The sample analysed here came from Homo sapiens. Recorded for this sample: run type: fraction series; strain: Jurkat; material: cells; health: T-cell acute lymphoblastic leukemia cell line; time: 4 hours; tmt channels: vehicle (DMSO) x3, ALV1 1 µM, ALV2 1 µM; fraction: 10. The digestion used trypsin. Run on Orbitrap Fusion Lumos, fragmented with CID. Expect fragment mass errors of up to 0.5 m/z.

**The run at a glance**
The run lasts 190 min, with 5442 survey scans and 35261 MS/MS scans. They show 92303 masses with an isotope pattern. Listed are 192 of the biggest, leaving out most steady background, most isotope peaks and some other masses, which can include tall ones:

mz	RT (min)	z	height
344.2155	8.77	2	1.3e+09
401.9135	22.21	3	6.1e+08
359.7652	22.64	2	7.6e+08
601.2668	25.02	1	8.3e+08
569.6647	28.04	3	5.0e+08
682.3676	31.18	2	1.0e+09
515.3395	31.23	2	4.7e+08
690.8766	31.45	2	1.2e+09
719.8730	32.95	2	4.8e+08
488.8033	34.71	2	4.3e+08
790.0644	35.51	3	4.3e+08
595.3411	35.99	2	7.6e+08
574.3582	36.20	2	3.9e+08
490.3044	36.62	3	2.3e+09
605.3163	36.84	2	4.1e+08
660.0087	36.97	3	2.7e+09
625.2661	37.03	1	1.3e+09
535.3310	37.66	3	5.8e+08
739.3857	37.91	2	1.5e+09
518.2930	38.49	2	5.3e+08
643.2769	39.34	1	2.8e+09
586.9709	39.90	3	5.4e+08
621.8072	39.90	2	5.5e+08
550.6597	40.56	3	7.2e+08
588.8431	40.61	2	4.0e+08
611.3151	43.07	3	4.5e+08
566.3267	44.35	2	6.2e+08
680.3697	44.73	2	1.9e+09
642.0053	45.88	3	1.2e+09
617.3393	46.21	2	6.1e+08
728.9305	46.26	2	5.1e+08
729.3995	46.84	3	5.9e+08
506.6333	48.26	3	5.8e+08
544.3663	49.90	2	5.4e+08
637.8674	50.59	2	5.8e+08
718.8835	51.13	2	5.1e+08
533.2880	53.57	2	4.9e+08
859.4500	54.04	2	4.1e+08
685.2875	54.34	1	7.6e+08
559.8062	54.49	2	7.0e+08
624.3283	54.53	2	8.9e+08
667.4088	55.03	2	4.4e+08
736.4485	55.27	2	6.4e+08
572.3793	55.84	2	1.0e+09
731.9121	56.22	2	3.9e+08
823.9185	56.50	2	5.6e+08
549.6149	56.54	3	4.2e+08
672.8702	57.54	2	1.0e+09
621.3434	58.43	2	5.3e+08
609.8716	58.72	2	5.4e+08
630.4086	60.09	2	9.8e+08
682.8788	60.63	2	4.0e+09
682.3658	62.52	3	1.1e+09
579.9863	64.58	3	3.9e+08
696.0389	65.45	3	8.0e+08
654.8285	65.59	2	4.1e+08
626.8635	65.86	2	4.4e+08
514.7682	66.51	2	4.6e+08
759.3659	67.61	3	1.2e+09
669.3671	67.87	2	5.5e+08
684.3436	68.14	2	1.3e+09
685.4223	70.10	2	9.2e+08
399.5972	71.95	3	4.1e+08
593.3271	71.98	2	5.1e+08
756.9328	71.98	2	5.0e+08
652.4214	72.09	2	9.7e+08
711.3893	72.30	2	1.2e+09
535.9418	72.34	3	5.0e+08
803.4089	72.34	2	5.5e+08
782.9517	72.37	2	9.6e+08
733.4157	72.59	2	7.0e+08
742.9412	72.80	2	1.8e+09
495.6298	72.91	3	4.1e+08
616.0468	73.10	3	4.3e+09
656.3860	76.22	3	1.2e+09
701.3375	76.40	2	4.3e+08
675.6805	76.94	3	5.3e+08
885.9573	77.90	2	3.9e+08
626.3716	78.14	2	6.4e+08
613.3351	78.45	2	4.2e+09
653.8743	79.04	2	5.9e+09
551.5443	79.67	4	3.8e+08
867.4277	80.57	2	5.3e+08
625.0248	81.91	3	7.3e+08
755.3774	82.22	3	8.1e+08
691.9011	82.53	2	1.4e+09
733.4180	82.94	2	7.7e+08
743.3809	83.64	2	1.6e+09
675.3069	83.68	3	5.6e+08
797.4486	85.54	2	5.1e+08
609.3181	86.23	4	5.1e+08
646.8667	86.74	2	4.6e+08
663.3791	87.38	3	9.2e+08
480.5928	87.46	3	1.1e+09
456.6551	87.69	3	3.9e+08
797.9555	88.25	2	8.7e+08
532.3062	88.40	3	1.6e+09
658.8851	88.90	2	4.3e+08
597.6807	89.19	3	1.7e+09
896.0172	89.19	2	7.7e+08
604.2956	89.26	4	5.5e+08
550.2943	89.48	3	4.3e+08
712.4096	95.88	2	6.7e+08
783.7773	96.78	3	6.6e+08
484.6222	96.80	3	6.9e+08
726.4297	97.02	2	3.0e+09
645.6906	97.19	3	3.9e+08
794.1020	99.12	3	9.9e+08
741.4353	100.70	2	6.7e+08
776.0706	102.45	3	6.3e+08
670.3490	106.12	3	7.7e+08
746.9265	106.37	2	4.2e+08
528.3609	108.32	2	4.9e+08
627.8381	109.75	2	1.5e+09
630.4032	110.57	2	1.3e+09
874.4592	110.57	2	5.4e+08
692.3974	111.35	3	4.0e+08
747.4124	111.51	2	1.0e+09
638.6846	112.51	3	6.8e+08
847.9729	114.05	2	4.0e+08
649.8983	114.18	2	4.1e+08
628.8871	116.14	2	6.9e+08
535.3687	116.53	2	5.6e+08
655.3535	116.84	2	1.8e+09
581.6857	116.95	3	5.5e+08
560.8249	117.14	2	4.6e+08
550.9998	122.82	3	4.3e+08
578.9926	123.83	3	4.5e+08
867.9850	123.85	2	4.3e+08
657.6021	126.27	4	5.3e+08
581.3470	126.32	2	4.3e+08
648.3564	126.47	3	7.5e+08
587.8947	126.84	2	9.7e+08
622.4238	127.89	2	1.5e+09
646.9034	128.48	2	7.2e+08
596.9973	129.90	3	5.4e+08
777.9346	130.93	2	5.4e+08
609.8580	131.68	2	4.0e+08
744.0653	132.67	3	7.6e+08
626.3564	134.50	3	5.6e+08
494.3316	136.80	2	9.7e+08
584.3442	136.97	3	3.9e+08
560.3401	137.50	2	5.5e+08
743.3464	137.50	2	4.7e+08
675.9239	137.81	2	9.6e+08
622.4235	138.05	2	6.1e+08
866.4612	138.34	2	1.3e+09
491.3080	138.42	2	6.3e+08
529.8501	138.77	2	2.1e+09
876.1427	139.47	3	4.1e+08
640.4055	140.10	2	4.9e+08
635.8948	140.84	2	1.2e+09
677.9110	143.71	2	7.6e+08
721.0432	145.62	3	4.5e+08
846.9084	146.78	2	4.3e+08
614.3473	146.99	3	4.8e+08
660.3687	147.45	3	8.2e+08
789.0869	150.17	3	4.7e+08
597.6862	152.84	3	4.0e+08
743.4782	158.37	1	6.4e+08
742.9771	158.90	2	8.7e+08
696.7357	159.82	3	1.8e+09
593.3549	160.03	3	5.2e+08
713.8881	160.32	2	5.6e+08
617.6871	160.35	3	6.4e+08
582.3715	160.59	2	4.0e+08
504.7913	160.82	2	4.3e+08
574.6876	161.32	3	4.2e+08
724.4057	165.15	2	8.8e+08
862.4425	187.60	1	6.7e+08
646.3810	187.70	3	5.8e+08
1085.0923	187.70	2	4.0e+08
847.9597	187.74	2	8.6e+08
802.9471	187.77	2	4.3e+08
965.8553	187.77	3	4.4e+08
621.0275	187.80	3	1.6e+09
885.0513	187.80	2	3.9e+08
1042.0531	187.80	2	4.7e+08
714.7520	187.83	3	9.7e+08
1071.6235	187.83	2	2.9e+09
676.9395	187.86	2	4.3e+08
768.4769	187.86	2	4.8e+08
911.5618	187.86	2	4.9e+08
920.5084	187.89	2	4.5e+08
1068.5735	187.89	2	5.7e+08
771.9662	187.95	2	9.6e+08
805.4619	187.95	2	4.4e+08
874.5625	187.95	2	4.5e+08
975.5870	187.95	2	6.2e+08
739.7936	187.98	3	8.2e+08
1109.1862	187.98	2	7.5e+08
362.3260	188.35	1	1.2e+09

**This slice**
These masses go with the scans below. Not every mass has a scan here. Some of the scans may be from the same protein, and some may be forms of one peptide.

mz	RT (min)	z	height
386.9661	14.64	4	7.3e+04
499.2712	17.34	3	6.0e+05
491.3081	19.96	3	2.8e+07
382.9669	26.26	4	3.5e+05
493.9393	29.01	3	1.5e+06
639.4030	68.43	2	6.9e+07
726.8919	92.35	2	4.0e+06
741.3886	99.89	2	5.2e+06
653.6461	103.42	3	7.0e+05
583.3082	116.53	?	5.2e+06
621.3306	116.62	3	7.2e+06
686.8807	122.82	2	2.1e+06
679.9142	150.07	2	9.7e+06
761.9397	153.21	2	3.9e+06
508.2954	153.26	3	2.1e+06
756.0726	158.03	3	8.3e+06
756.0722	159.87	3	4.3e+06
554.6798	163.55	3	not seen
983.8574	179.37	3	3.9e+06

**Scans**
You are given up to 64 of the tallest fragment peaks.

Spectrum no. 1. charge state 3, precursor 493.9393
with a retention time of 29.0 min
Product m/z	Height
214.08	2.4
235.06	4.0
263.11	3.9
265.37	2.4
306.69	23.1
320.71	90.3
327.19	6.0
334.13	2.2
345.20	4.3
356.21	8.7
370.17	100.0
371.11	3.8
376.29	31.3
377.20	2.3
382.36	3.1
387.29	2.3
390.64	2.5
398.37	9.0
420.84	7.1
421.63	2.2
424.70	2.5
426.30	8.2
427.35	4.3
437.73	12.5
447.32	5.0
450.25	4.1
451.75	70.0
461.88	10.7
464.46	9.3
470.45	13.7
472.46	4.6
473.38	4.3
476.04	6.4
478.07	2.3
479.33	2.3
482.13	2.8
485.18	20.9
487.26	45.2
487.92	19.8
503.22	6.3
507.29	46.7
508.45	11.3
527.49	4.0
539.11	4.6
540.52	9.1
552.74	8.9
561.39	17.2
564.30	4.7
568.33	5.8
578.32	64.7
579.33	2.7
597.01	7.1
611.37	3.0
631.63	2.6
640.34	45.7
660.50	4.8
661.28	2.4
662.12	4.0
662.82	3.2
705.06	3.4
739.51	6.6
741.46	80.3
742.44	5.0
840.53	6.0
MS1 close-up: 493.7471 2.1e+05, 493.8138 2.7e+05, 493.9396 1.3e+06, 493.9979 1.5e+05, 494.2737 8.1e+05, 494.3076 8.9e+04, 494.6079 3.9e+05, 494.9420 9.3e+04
Candidate: (+229.16)-DTGHVYAMK(+229.16)
P(correct): 99%
Protein: Serine/threonine-protein kinase 38 (STK38, Q15208)
Peak annotations: 320.71 [b4++], 345.20 [b1], 370.17 [b5++], 376.29 [y1], 377.20 [y1 iso1], 420.84 [y5++], 451.75 [b6++], 485.18 [b3-H2O], 487.26 [b7++], 503.22 [b3], 507.29 [y2], 508.45 [y2 iso1], 552.74 [b8++], 561.39 [y3-NH3], 568.33 [y8++], 578.32 [y3], 579.33 [y3 iso1], 640.34 [b4], 739.51 [b5], 741.46 [y4], 742.44 [y4 iso1], 840.53 [y5]

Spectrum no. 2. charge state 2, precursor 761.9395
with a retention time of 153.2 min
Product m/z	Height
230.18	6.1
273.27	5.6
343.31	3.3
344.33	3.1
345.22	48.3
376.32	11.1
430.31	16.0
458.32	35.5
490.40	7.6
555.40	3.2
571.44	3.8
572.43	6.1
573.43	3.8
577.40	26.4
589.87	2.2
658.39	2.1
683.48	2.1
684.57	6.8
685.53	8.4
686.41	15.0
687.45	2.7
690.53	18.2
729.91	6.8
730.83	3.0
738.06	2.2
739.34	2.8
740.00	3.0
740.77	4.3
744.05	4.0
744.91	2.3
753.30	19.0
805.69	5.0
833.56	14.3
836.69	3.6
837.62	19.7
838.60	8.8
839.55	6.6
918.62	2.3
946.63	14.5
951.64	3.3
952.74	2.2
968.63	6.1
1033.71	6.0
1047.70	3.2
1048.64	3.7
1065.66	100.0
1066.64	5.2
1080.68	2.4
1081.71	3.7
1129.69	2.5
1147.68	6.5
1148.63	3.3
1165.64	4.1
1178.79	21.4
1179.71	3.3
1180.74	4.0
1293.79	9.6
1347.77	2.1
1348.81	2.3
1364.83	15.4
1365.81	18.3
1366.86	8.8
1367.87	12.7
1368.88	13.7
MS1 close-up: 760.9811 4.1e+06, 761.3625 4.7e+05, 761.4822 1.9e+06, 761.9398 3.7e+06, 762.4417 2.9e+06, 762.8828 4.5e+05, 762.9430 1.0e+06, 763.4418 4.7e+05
Candidate: (+229.16)-DLPMFLSNK(+229.16)
P(correct): 99%
Protein: Sperm-associated antigen 1 (SPAG1, Q07617)
Peak annotations: 345.22 [b1], 376.32 [y1], 430.31 [a2], 458.32 [b2], 490.40 [y2], 555.40 [b3], 577.40 [y3], 589.87 [y8++], 686.41 [b4], 687.45 [b4 iso1], 690.53 [y4], 753.30 [p-H2O++], 833.56 [b5], 837.62 [y5], 838.60 [y5 iso1], 918.62 [a6], 946.63 [b6], 951.64 [y6-NH3], 952.74 [y6-NH3 iso1], 968.63 [y6], 1033.71 [b7], 1047.70 [y7-H2O], 1048.64 [y7-NH3], 1065.66 [y7], 1066.64 [y7 iso1], 1129.69 [b8-H2O], 1147.68 [b8], 1148.63 [b8 iso1], 1178.79 [y8], 1179.71 [y8 iso1]

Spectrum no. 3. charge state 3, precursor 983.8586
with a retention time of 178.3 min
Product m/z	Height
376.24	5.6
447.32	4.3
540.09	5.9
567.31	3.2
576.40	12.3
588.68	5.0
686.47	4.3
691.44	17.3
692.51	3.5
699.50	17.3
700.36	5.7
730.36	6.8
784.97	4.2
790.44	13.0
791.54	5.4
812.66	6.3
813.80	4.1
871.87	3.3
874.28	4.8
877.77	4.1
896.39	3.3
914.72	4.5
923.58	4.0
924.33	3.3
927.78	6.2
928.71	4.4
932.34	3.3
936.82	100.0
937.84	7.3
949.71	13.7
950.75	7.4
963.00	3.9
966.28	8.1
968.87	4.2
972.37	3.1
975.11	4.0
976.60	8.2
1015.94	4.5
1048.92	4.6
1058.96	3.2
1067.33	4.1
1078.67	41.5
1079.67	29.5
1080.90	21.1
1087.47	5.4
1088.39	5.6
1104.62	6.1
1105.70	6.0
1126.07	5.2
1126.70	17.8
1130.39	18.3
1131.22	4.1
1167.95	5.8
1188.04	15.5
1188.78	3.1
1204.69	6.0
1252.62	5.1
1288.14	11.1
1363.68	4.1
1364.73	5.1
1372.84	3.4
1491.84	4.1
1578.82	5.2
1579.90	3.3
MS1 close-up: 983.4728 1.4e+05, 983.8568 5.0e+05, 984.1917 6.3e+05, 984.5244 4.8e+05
Candidate: (+229.16)-LQLDLHEPPVSQC(+57.02)VQWVDEAK(+229.16)
P(correct): 99%
Protein: Lysine-specific demethylase 9 (RSBN1, Q5VWQ0)
Peak annotations: 376.24 [y1], 447.32 [y2], 576.40 [y3], 686.47 [b10++], 691.44 [y4], 692.51 [y4 iso1], 699.50 [b4], 700.36 [b4 iso1], 812.66 [b5], 813.80 [b5 iso1], 923.58 [b14++], 936.82 [y14++], 949.71 [b6], 950.75 [b6 iso1], 976.60 [y6], 1078.67 [b7], 1079.67 [b7 iso1], 1104.62 [y7], 1126.07 [y17++], 1130.39 [b17++], 1188.04 [b18++], 1288.14 [b20++], 1363.68 [y9], 1491.84 [y10], 1578.82 [y11], 1579.90 [y11 iso1]

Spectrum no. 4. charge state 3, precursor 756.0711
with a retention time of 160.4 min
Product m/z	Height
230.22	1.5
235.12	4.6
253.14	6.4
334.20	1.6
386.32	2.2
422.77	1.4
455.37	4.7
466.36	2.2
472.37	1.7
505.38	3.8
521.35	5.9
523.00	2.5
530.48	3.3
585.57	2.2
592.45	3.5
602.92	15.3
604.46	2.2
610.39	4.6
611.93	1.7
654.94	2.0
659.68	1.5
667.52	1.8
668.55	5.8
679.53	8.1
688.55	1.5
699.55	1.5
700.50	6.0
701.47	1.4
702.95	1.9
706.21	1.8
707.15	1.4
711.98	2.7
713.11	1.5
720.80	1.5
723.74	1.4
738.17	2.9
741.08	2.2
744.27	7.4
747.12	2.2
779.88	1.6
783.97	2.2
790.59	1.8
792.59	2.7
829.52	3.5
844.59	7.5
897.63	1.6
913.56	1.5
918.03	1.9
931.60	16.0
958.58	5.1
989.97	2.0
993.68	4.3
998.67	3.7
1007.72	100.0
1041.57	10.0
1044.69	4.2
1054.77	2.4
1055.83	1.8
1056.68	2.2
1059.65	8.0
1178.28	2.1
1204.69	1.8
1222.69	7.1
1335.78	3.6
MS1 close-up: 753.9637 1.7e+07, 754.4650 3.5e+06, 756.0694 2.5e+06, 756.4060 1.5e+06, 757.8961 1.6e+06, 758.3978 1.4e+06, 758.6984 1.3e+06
Candidate: (+229.16)-LEIDEETYLSSFK(+229.16)PH
P(correct): 99%
Protein: Exosome RNA helicase MTR4 (MTREX, P42285)
Peak annotations: 235.12 [y2-H2O], 253.14 [y2], 466.36 [y6++], 472.37 [b2], 521.35 [b7-H2O++], 530.48 [b7++], 585.57 [b3], 592.45 [y3-H2O], 602.92 [b8-H2O++], 604.46 [y8++], 610.39 [y3], 654.94 [y9++], 668.55 [b9++], 700.50 [b4], 701.47 [b4 iso1], 711.98 [b10++], 783.97 [y11++], 829.52 [b5], 844.59 [y5], 931.60 [y6], 958.58 [b6], 998.67 [b13-H2O++], 1007.72 [b13++], 1041.57 [b7-H2O], 1044.69 [y7], 1059.65 [b7], 1222.69 [b8], 1335.78 [b9]

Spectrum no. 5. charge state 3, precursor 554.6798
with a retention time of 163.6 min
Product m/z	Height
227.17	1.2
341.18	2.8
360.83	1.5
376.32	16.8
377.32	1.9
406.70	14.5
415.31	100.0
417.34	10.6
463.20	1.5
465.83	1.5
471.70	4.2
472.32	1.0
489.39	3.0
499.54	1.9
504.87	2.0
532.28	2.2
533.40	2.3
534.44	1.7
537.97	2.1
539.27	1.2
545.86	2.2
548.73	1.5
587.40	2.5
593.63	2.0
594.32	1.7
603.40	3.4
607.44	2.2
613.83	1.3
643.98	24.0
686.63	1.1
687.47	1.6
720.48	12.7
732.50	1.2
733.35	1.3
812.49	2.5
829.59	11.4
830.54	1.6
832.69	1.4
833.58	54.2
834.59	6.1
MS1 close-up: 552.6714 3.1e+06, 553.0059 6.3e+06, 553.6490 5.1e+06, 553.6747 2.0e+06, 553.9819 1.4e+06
Candidate: (+229.16)-YTIIIPENLK(+229.16)
P(correct): 99%
Protein: Cytoplasmic aconitate hydratase (ACO1, P21399)
Peak annotations: 376.32 [y1], 377.32 [y1 iso1], 406.70 [y5-NH3++ or y5-H2O++], 415.31 [y5++], 417.34 [b5++], 471.70 [y6++], 489.39 [y2], 587.40 [b8++], 603.40 [y3], 607.44 [b3], 643.98 [b9++], 720.48 [b4], 812.49 [y5-NH3], 829.59 [y5], 830.54 [y5 iso1], 833.58 [b5], 834.59 [b5 iso1]

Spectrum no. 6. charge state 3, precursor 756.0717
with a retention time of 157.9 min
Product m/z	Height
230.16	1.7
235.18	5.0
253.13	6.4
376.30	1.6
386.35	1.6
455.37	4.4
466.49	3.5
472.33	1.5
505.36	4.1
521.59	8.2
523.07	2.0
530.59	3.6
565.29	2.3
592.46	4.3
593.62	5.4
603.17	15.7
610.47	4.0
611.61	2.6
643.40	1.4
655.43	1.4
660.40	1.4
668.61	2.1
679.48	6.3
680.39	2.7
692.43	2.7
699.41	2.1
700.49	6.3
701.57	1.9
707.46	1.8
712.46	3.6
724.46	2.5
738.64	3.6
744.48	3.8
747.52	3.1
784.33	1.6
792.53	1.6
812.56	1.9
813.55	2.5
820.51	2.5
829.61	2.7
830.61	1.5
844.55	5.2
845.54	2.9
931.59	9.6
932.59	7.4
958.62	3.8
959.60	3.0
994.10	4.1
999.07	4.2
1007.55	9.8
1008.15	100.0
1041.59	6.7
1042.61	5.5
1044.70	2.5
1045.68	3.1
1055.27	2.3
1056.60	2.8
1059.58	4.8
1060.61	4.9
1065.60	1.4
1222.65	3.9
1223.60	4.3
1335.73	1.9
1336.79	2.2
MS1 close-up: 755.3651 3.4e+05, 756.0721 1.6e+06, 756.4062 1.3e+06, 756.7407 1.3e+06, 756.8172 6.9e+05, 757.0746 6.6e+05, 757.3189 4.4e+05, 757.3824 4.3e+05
The same precursor as scan 4, but 3 min earlier. The peaks in common include that scan's b9++, b13++, y2, y3, y5, y6, y6++ and y7.
Candidate: (+229.16)-LEIDEETYLSSFK(+229.16)PH
P(correct): 99%
Protein: Exosome RNA helicase MTR4 (MTREX, P42285)
Peak annotations: 235.18 [y2-H2O], 253.13 [y2], 466.49 [y6++], 472.33 [b2], 521.59 [b7-H2O++], 592.46 [y3-H2O], 603.17 [b8-H2O++], 610.47 [y3], 668.61 [b9++], 700.49 [b4], 701.57 [b4 iso1], 844.55 [y5], 845.54 [y5 iso1], 931.59 [y6], 958.62 [b6], 1007.55 [b13++], 1041.59 [b7-H2O], 1042.61 [b7-H2O iso1], 1044.70 [y7], 1059.58 [b7], 1222.65 [b8], 1335.73 [b9]

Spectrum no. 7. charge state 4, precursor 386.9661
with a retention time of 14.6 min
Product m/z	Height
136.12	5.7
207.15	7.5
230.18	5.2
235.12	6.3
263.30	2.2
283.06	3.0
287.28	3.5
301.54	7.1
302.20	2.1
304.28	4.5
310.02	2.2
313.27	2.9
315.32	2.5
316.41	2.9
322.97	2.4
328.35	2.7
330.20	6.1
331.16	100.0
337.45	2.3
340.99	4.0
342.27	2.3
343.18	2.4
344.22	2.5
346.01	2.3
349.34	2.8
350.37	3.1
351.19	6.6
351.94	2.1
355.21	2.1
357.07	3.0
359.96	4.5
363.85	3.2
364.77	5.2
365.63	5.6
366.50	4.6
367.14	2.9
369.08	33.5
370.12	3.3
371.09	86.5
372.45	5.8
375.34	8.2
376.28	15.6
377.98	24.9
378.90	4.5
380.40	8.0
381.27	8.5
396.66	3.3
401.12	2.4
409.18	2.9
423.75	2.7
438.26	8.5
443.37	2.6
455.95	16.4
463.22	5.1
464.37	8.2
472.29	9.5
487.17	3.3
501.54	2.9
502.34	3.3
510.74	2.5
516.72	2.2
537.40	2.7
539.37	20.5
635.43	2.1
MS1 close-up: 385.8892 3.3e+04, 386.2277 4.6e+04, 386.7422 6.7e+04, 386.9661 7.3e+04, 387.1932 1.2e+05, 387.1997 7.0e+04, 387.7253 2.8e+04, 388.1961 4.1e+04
Candidate: (+229.16)-GNAYHLM(+15.99)HK(+229.16)
P(correct): 95%
Protein: Deubiquitinase DESI2 (DESI2, Q9BSY9)
Peak annotations: 136.12 [imm. Y], 287.28 [b1], 331.16 [y3++], 376.28 [y1], 377.98 [b5-H2O++], 455.95 [y5++], 472.29 [b3], 635.43 [b4]

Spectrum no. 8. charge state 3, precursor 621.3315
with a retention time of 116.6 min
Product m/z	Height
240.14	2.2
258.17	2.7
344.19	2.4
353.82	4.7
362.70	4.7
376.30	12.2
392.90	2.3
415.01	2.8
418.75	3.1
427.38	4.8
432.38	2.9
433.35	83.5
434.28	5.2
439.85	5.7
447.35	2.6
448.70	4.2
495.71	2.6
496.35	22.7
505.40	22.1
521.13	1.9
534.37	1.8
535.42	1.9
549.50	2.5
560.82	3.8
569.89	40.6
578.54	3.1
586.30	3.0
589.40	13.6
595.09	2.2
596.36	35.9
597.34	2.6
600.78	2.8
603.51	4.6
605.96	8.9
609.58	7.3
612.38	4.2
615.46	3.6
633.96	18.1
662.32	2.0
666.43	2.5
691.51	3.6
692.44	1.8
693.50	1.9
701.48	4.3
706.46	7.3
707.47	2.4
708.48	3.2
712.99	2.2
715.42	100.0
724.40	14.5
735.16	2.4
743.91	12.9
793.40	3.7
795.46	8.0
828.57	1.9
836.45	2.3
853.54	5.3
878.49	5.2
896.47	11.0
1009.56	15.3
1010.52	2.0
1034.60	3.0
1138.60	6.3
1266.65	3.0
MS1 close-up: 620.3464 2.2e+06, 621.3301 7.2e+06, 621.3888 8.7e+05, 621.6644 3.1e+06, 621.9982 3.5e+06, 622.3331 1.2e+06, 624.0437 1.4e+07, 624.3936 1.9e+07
Candidate: (+229.16)-AMAYETLEQYGK(+229.16)
P(correct): 99%
Protein: Sperm-associated antigen 1 (SPAG1, Q07617)
Peak annotations: 362.70 [y4++], 376.30 [y1], 427.38 [y5++], 432.38 [b2], 433.35 [y2], 434.28 [y2 iso1], 439.85 [b6-H2O++], 496.35 [b7-H2O++], 505.40 [b7++], 560.82 [b8-H2O++], 569.89 [b8++], 596.36 [y3], 597.34 [y3 iso1], 633.96 [b9++], 666.43 [b4], 715.42 [b10++], 724.40 [y4], 743.91 [b11++], 795.46 [b5], 836.45 [y5-NH3], 853.54 [y5], 878.49 [b6-H2O], 896.47 [b6], 1009.56 [b7], 1010.52 [b7 iso1], 1138.60 [b8], 1266.65 [b9]

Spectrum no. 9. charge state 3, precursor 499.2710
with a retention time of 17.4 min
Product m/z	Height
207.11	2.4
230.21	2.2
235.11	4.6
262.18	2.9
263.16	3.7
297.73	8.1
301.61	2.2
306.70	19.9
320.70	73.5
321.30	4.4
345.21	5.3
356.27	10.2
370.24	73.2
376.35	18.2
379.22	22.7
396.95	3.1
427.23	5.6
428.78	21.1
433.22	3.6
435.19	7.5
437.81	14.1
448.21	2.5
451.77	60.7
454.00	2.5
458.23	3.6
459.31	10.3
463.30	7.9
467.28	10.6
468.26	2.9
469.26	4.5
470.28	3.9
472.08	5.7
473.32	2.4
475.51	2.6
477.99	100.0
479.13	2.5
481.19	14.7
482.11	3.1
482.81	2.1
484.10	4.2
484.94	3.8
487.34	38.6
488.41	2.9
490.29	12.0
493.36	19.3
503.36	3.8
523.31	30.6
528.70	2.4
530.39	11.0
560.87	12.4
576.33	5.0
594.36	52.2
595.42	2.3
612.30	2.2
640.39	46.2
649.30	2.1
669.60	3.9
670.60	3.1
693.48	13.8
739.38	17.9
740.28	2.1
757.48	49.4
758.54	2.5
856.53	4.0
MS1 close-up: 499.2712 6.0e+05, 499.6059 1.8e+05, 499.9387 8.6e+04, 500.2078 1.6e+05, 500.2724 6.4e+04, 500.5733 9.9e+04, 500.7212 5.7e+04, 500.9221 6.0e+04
Compared with scan 1, this peptide measures about 16.00 Da heavier. Shared peaks include that scan's b3, b4, b4++, b5, b5++, b6++, b7++ and y1. Shifted by that mass, divided by the ion's charge: scan 1's b8++ to 560.87, y2 to 523.31, y3 to 594.36, y4 to 757.48, y5 to 856.53.
Candidate: (+229.16)-DTGHVYAM(+15.99)K(+229.16)
P(correct): 99%
Protein: Serine/threonine-protein kinase 38 (STK38, Q15208)
Peak annotations: 297.73 [y3++], 320.70 [b4++], 345.21 [b1], 370.24 [b5++], 376.35 [y1], 379.22 [y4++], 428.78 [y5++], 451.77 [b6++], 487.34 [b7++], 493.36 [p-H2O+++], 503.36 [b3], 523.31 [y2], 560.87 [b8++], 594.36 [y3], 595.42 [y3 iso1], 640.39 [b4], 739.38 [b5], 740.28 [b5 iso1], 757.48 [y4], 758.54 [y4 iso1], 856.53 [y5]

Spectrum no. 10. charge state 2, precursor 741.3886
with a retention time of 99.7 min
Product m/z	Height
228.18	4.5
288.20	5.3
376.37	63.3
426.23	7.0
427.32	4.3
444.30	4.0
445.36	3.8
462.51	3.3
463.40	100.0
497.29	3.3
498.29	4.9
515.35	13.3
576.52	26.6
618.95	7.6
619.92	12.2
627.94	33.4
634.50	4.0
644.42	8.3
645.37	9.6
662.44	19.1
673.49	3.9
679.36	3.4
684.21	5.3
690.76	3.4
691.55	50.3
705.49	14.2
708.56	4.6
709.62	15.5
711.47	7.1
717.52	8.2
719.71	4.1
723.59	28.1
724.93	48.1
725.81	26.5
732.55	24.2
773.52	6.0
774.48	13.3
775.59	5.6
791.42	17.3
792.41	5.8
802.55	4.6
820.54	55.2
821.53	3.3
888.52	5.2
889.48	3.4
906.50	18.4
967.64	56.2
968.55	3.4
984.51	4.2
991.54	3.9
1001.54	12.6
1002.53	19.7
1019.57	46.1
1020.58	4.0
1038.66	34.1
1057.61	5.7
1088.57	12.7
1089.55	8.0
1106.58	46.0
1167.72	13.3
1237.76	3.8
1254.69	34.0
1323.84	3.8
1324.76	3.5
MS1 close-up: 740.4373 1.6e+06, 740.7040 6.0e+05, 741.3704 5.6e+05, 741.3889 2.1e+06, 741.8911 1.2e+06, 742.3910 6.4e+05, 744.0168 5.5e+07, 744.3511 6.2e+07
Candidate: NISEAFEDLSK(+229.16)
P(correct): 99%
Protein: Vacuolar protein-sorting-associated protein 36 (VPS36, Q86VN1)
Peak annotations: 228.18 [b2], 376.37 [y1], 426.23 [b4-H2O], 444.30 [b4], 463.40 [y2], 497.29 [b5-H2O], 498.29 [b5-NH3], 515.35 [b5], 576.52 [y3], 618.95 [y9-H2O++], 627.94 [y9++], 634.50 [a6], 644.42 [b6-H2O], 645.37 [b6-NH3], 662.44 [b6], 673.49 [y4-H2O], 691.55 [y4], 732.55 [p-H2O++], 773.52 [b7-H2O], 774.48 [b7-NH3], 775.59 [b7-NH3 iso1], 791.42 [b7], 792.41 [b7 iso1], 802.55 [y5-H2O], 820.54 [y5], 821.53 [y5 iso1], 888.52 [b8-H2O], 906.50 [b8], 967.64 [y6], 968.55 [y6 iso1], 991.54 [a9], 1001.54 [b9-H2O], 1002.53 [b9-NH3], 1019.57 [b9], 1038.66 [y7], 1088.57 [b10-H2O], 1106.58 [b10], 1167.72 [y8], 1237.76 [y9-NH3], 1254.69 [y9]

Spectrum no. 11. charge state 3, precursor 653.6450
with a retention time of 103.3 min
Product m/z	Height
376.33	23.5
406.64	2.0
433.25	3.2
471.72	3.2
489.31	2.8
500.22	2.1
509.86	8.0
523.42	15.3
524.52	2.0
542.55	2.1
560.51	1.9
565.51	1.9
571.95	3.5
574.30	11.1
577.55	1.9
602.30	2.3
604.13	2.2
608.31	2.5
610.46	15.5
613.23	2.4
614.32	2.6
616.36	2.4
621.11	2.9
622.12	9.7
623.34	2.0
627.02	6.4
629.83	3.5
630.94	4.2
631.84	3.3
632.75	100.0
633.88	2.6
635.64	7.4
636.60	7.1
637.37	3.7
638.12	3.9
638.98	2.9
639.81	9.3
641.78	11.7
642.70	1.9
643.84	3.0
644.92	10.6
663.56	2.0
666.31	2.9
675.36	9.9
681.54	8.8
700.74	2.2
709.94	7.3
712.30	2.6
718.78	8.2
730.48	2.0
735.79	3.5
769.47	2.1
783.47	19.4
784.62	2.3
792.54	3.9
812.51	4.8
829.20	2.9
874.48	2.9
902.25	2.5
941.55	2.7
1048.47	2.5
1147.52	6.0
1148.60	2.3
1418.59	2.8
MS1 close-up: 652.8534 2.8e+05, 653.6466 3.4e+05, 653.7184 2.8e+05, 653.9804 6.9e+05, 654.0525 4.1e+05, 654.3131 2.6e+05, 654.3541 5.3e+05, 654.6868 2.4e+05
Candidate: ETADTDTADQVMASFK(+229.16)
P(correct): 99%
Protein: Alpha-actinin-1 (ACTN1, P12814)
Peak annotations: 376.33 [y1], 500.22 [b5-H2O], 523.42 [y2], 524.52 [y2 iso1], 574.30 [b11++], 610.46 [y3], 630.94 [b12-H2O++], 639.81 [b12++], 666.31 [b13-H2O++], 675.36 [b13++], 681.54 [y4], 709.94 [b14-H2O++], 718.78 [b14++], 783.47 [b15-H2O++], 792.54 [b15++], 812.51 [y5], 1048.47 [b10], 1147.52 [b11], 1148.60 [b11 iso1], 1418.59 [b14-H2O]

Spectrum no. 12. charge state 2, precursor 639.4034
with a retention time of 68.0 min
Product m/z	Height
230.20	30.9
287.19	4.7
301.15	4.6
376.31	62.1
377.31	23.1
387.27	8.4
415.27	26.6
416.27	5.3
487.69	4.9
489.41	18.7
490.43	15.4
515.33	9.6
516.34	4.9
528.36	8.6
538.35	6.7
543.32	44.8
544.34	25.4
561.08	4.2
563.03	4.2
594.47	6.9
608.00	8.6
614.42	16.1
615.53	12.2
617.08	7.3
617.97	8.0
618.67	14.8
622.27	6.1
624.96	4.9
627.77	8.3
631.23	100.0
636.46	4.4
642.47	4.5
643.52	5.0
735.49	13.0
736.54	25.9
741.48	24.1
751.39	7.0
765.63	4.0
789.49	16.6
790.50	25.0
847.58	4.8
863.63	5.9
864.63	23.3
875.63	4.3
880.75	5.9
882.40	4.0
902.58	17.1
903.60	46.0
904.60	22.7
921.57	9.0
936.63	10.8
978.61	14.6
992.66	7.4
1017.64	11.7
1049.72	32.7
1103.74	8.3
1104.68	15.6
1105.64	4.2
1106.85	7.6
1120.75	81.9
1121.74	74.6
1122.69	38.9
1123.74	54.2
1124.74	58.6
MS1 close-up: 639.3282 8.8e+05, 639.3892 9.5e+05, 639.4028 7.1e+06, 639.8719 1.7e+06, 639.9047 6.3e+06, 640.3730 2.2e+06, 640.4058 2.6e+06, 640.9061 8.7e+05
Candidate: (+229.16)-GQQVFLK(+229.16)
P(correct): 99%
Protein: Cytoplasmic aconitate hydratase (ACO1, P21399) (or a close relative)
Peak annotations: 287.19 [b1], 376.31 [y1], 387.27 [a2], 415.27 [b2], 416.27 [b2 iso1], 489.41 [y2], 515.33 [a3], 543.32 [b3], 614.42 [a4], 636.46 [y3], 642.47 [b4], 735.49 [y4], 789.49 [b5], 863.63 [y5], 902.58 [b6]

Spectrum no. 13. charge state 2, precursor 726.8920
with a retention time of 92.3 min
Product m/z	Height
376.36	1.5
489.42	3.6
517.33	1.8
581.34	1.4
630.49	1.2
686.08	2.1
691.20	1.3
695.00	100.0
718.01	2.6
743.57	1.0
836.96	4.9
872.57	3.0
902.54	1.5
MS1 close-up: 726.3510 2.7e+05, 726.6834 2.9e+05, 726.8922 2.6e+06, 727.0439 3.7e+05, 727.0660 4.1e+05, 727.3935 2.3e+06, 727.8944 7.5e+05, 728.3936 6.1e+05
Candidate: (+229.16)-TSVLLEQM(+15.99)MR
P(correct): 45%
Other candidates: (+229.16)-TSVLLEQMM(+15.99)R, probability 45%
Protein: Regulator of nonsense transcripts 2 (UPF2, Q9HAU5)
Peak annotations, assuming the first: 489.42 [a3], 581.34 [y4], 630.49 [b4], 718.01 [p-H2O++], 743.57 [b5], 872.57 [b6]

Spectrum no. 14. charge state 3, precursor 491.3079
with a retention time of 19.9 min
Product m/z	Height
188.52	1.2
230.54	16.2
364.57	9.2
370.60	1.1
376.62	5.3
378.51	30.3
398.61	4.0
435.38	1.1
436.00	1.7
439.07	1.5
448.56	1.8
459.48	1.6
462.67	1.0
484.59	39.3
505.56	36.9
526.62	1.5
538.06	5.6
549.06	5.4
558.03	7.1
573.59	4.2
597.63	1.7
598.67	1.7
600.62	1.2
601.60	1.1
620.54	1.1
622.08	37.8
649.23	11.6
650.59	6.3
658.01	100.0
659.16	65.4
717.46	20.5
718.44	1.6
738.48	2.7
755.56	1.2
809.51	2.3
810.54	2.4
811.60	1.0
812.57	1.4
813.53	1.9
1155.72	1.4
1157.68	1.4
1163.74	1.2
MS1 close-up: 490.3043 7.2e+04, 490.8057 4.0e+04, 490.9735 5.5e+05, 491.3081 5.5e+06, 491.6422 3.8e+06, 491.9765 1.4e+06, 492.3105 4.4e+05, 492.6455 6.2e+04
Candidate: (+229.16)-PAK(+229.16)PDEK(+229.16)
P(correct): 99%
Protein: Exosome RNA helicase MTR4 (MTREX, P42285)
Peak annotations: 376.62 [y1], 378.51 [b3++], 398.61 [b2], 484.59 [b5++], 505.56 [y2], 538.06 [y5++], 549.06 [b6++], 573.59 [y6++], 717.46 [y4], 718.44 [y4 iso1]

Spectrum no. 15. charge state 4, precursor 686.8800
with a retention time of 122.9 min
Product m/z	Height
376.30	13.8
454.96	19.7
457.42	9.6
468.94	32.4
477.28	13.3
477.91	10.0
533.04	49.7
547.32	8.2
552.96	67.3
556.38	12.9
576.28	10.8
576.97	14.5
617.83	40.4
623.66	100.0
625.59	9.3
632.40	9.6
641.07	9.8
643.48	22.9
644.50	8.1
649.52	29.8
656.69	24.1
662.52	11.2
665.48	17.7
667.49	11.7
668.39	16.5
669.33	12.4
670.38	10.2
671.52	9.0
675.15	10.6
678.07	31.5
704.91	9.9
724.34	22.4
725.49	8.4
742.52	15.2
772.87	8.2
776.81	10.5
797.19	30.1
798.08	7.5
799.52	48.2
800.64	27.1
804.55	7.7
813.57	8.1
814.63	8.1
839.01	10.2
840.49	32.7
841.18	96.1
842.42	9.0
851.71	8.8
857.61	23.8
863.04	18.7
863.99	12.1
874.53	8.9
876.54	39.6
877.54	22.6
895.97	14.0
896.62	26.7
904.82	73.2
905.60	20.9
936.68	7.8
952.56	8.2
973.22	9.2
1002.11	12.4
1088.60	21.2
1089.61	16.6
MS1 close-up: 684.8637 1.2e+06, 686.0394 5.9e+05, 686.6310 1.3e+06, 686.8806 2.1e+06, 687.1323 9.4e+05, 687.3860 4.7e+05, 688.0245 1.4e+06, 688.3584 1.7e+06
Candidate: (+229.16)-NLVSVGHQSFK(+229.16)PDMISQLER isolated at M+1
P(correct): 98%
Protein: Zinc finger protein 235 (ZNF235, Q14590)
Peak annotations: 457.42 [b2], 468.94 [b7++], 533.04 [b8++], 552.96 [b11+++], 556.38 [b3], 623.66 [b13+++], 632.40 [y5], 643.48 [b4], 644.50 [b4 iso1], 742.52 [b5], 797.19 [y11++], 799.52 [b6], 800.64 [b6 iso1], 840.49 [y12++], 876.54 [y7], 877.54 [y7 iso1], 904.82 [y13++], 936.68 [b7], 973.22 [y14++], 1088.60 [y9], 1089.61 [y9 iso1]

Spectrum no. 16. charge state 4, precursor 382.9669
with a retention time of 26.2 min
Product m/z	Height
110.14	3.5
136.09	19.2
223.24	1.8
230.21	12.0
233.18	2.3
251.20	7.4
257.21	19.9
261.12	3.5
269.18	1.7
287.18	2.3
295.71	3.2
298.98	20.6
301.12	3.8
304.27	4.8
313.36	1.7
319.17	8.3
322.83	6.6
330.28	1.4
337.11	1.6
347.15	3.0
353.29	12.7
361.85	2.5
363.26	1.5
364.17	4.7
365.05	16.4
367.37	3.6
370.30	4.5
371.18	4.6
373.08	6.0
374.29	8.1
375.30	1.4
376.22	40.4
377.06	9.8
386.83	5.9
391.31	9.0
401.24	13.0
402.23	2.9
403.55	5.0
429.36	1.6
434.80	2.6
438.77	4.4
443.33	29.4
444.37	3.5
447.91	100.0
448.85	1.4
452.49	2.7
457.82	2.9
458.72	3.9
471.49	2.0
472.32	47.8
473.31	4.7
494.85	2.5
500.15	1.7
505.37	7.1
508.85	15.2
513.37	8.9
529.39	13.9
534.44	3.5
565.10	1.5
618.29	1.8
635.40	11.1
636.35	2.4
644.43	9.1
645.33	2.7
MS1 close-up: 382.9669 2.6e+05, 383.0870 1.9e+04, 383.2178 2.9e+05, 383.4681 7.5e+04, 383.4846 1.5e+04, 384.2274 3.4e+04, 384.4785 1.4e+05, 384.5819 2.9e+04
Compared with scan 7, this peptide measures about 16.00 Da lighter. Shared peaks include scan 7's b1, b3, b4 and y1. Moved by the same mass, divided by the ion's charge: that scan's y5++ to 447.91.
Candidate: (+229.16)-GNAYHLMHK(+229.16)
P(correct): 99%
Protein: Deubiquitinase DESI2 (DESI2, Q9BSY9)
Peak annotations: 110.14 [imm. H], 136.09 [imm. Y], 257.21 [y2++], 287.18 [b1], 298.98 [y5+++], 353.29 [y6+++], 376.22 [y1], 377.06 [y1 iso1], 386.83 [b5++], 401.24 [b2], 402.23 [b2 iso1], 443.33 [b6++], 447.91 [y5++], 472.32 [b3], 473.31 [b3 iso1], 508.85 [b7++], 513.37 [y2], 529.39 [y6++], 635.40 [b4], 636.35 [b4 iso1], 644.43 [y3], 645.33 [y3 iso1]

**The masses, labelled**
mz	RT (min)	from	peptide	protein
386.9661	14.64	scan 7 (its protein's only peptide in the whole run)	(+229.16)-GNAYHLM(+15.99)HK(+229.16)	DESI2 (rests on one peptide)
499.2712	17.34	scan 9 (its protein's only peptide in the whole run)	(+229.16)-DTGHVYAM(+15.99)K(+229.16)	STK38 (rests on one peptide)
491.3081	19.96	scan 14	(+229.16)-PAK(+229.16)PDEK(+229.16)	MTREX
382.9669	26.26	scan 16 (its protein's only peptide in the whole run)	(+229.16)-GNAYHLMHK(+229.16)	DESI2 (rests on one peptide)
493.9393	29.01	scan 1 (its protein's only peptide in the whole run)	(+229.16)-DTGHVYAMK(+229.16)	STK38 (rests on one peptide)
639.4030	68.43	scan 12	(+229.16)-GQQVFLK(+229.16)	ACO1 (or a close relative)
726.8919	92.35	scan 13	(+229.16)-TSVLLEQM(+15.99)MR (site uncertain)	UPF2
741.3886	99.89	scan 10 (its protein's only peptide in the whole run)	NISEAFEDLSK(+229.16)	VPS36 (rests on one peptide)
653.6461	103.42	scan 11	ETADTDTADQVMASFK(+229.16)	ACTN1
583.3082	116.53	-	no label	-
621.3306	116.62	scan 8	(+229.16)-AMAYETLEQYGK(+229.16)	SPAG1
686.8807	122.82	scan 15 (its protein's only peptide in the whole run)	(+229.16)-NLVSVGHQSFK(+229.16)PDMISQLER isolated at M+1	ZNF235 (rests on one peptide)
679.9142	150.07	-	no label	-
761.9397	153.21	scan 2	(+229.16)-DLPMFLSNK(+229.16)	SPAG1
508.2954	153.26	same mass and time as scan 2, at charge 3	(+229.16)-DLPMFLSNK(+229.16)	SPAG1
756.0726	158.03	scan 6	(+229.16)-LEIDEETYLSSFK(+229.16)PH	MTREX
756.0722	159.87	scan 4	(+229.16)-LEIDEETYLSSFK(+229.16)PH	MTREX
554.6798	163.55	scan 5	(+229.16)-YTIIIPENLK(+229.16)	ACO1
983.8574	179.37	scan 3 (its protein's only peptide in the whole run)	(+229.16)-LQLDLHEPPVSQC(+57.02)VQWVDEAK(+229.16)	RSBN1 (rests on one peptide)

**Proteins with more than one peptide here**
- Scans 2 and 8: 2 peptides of Sperm-associated antigen 1 (SPAG1, Q07617). These scans cover residues 528-539 and 836-844 of its 926 residues.
- Scans 4, 6 and 14: 2 peptides of Exosome RNA helicase MTR4 (MTREX, P42285). These scans cover residues 717-723 and 951-965 of its 1042 residues.
- Scans 5 and 12: 2 peptides of Cytoplasmic aconitate hydratase (ACO1, P21399). These scans cover residues 581-587 and 835-844 of its 889 residues. 1 of the peptides could also come from a close relative.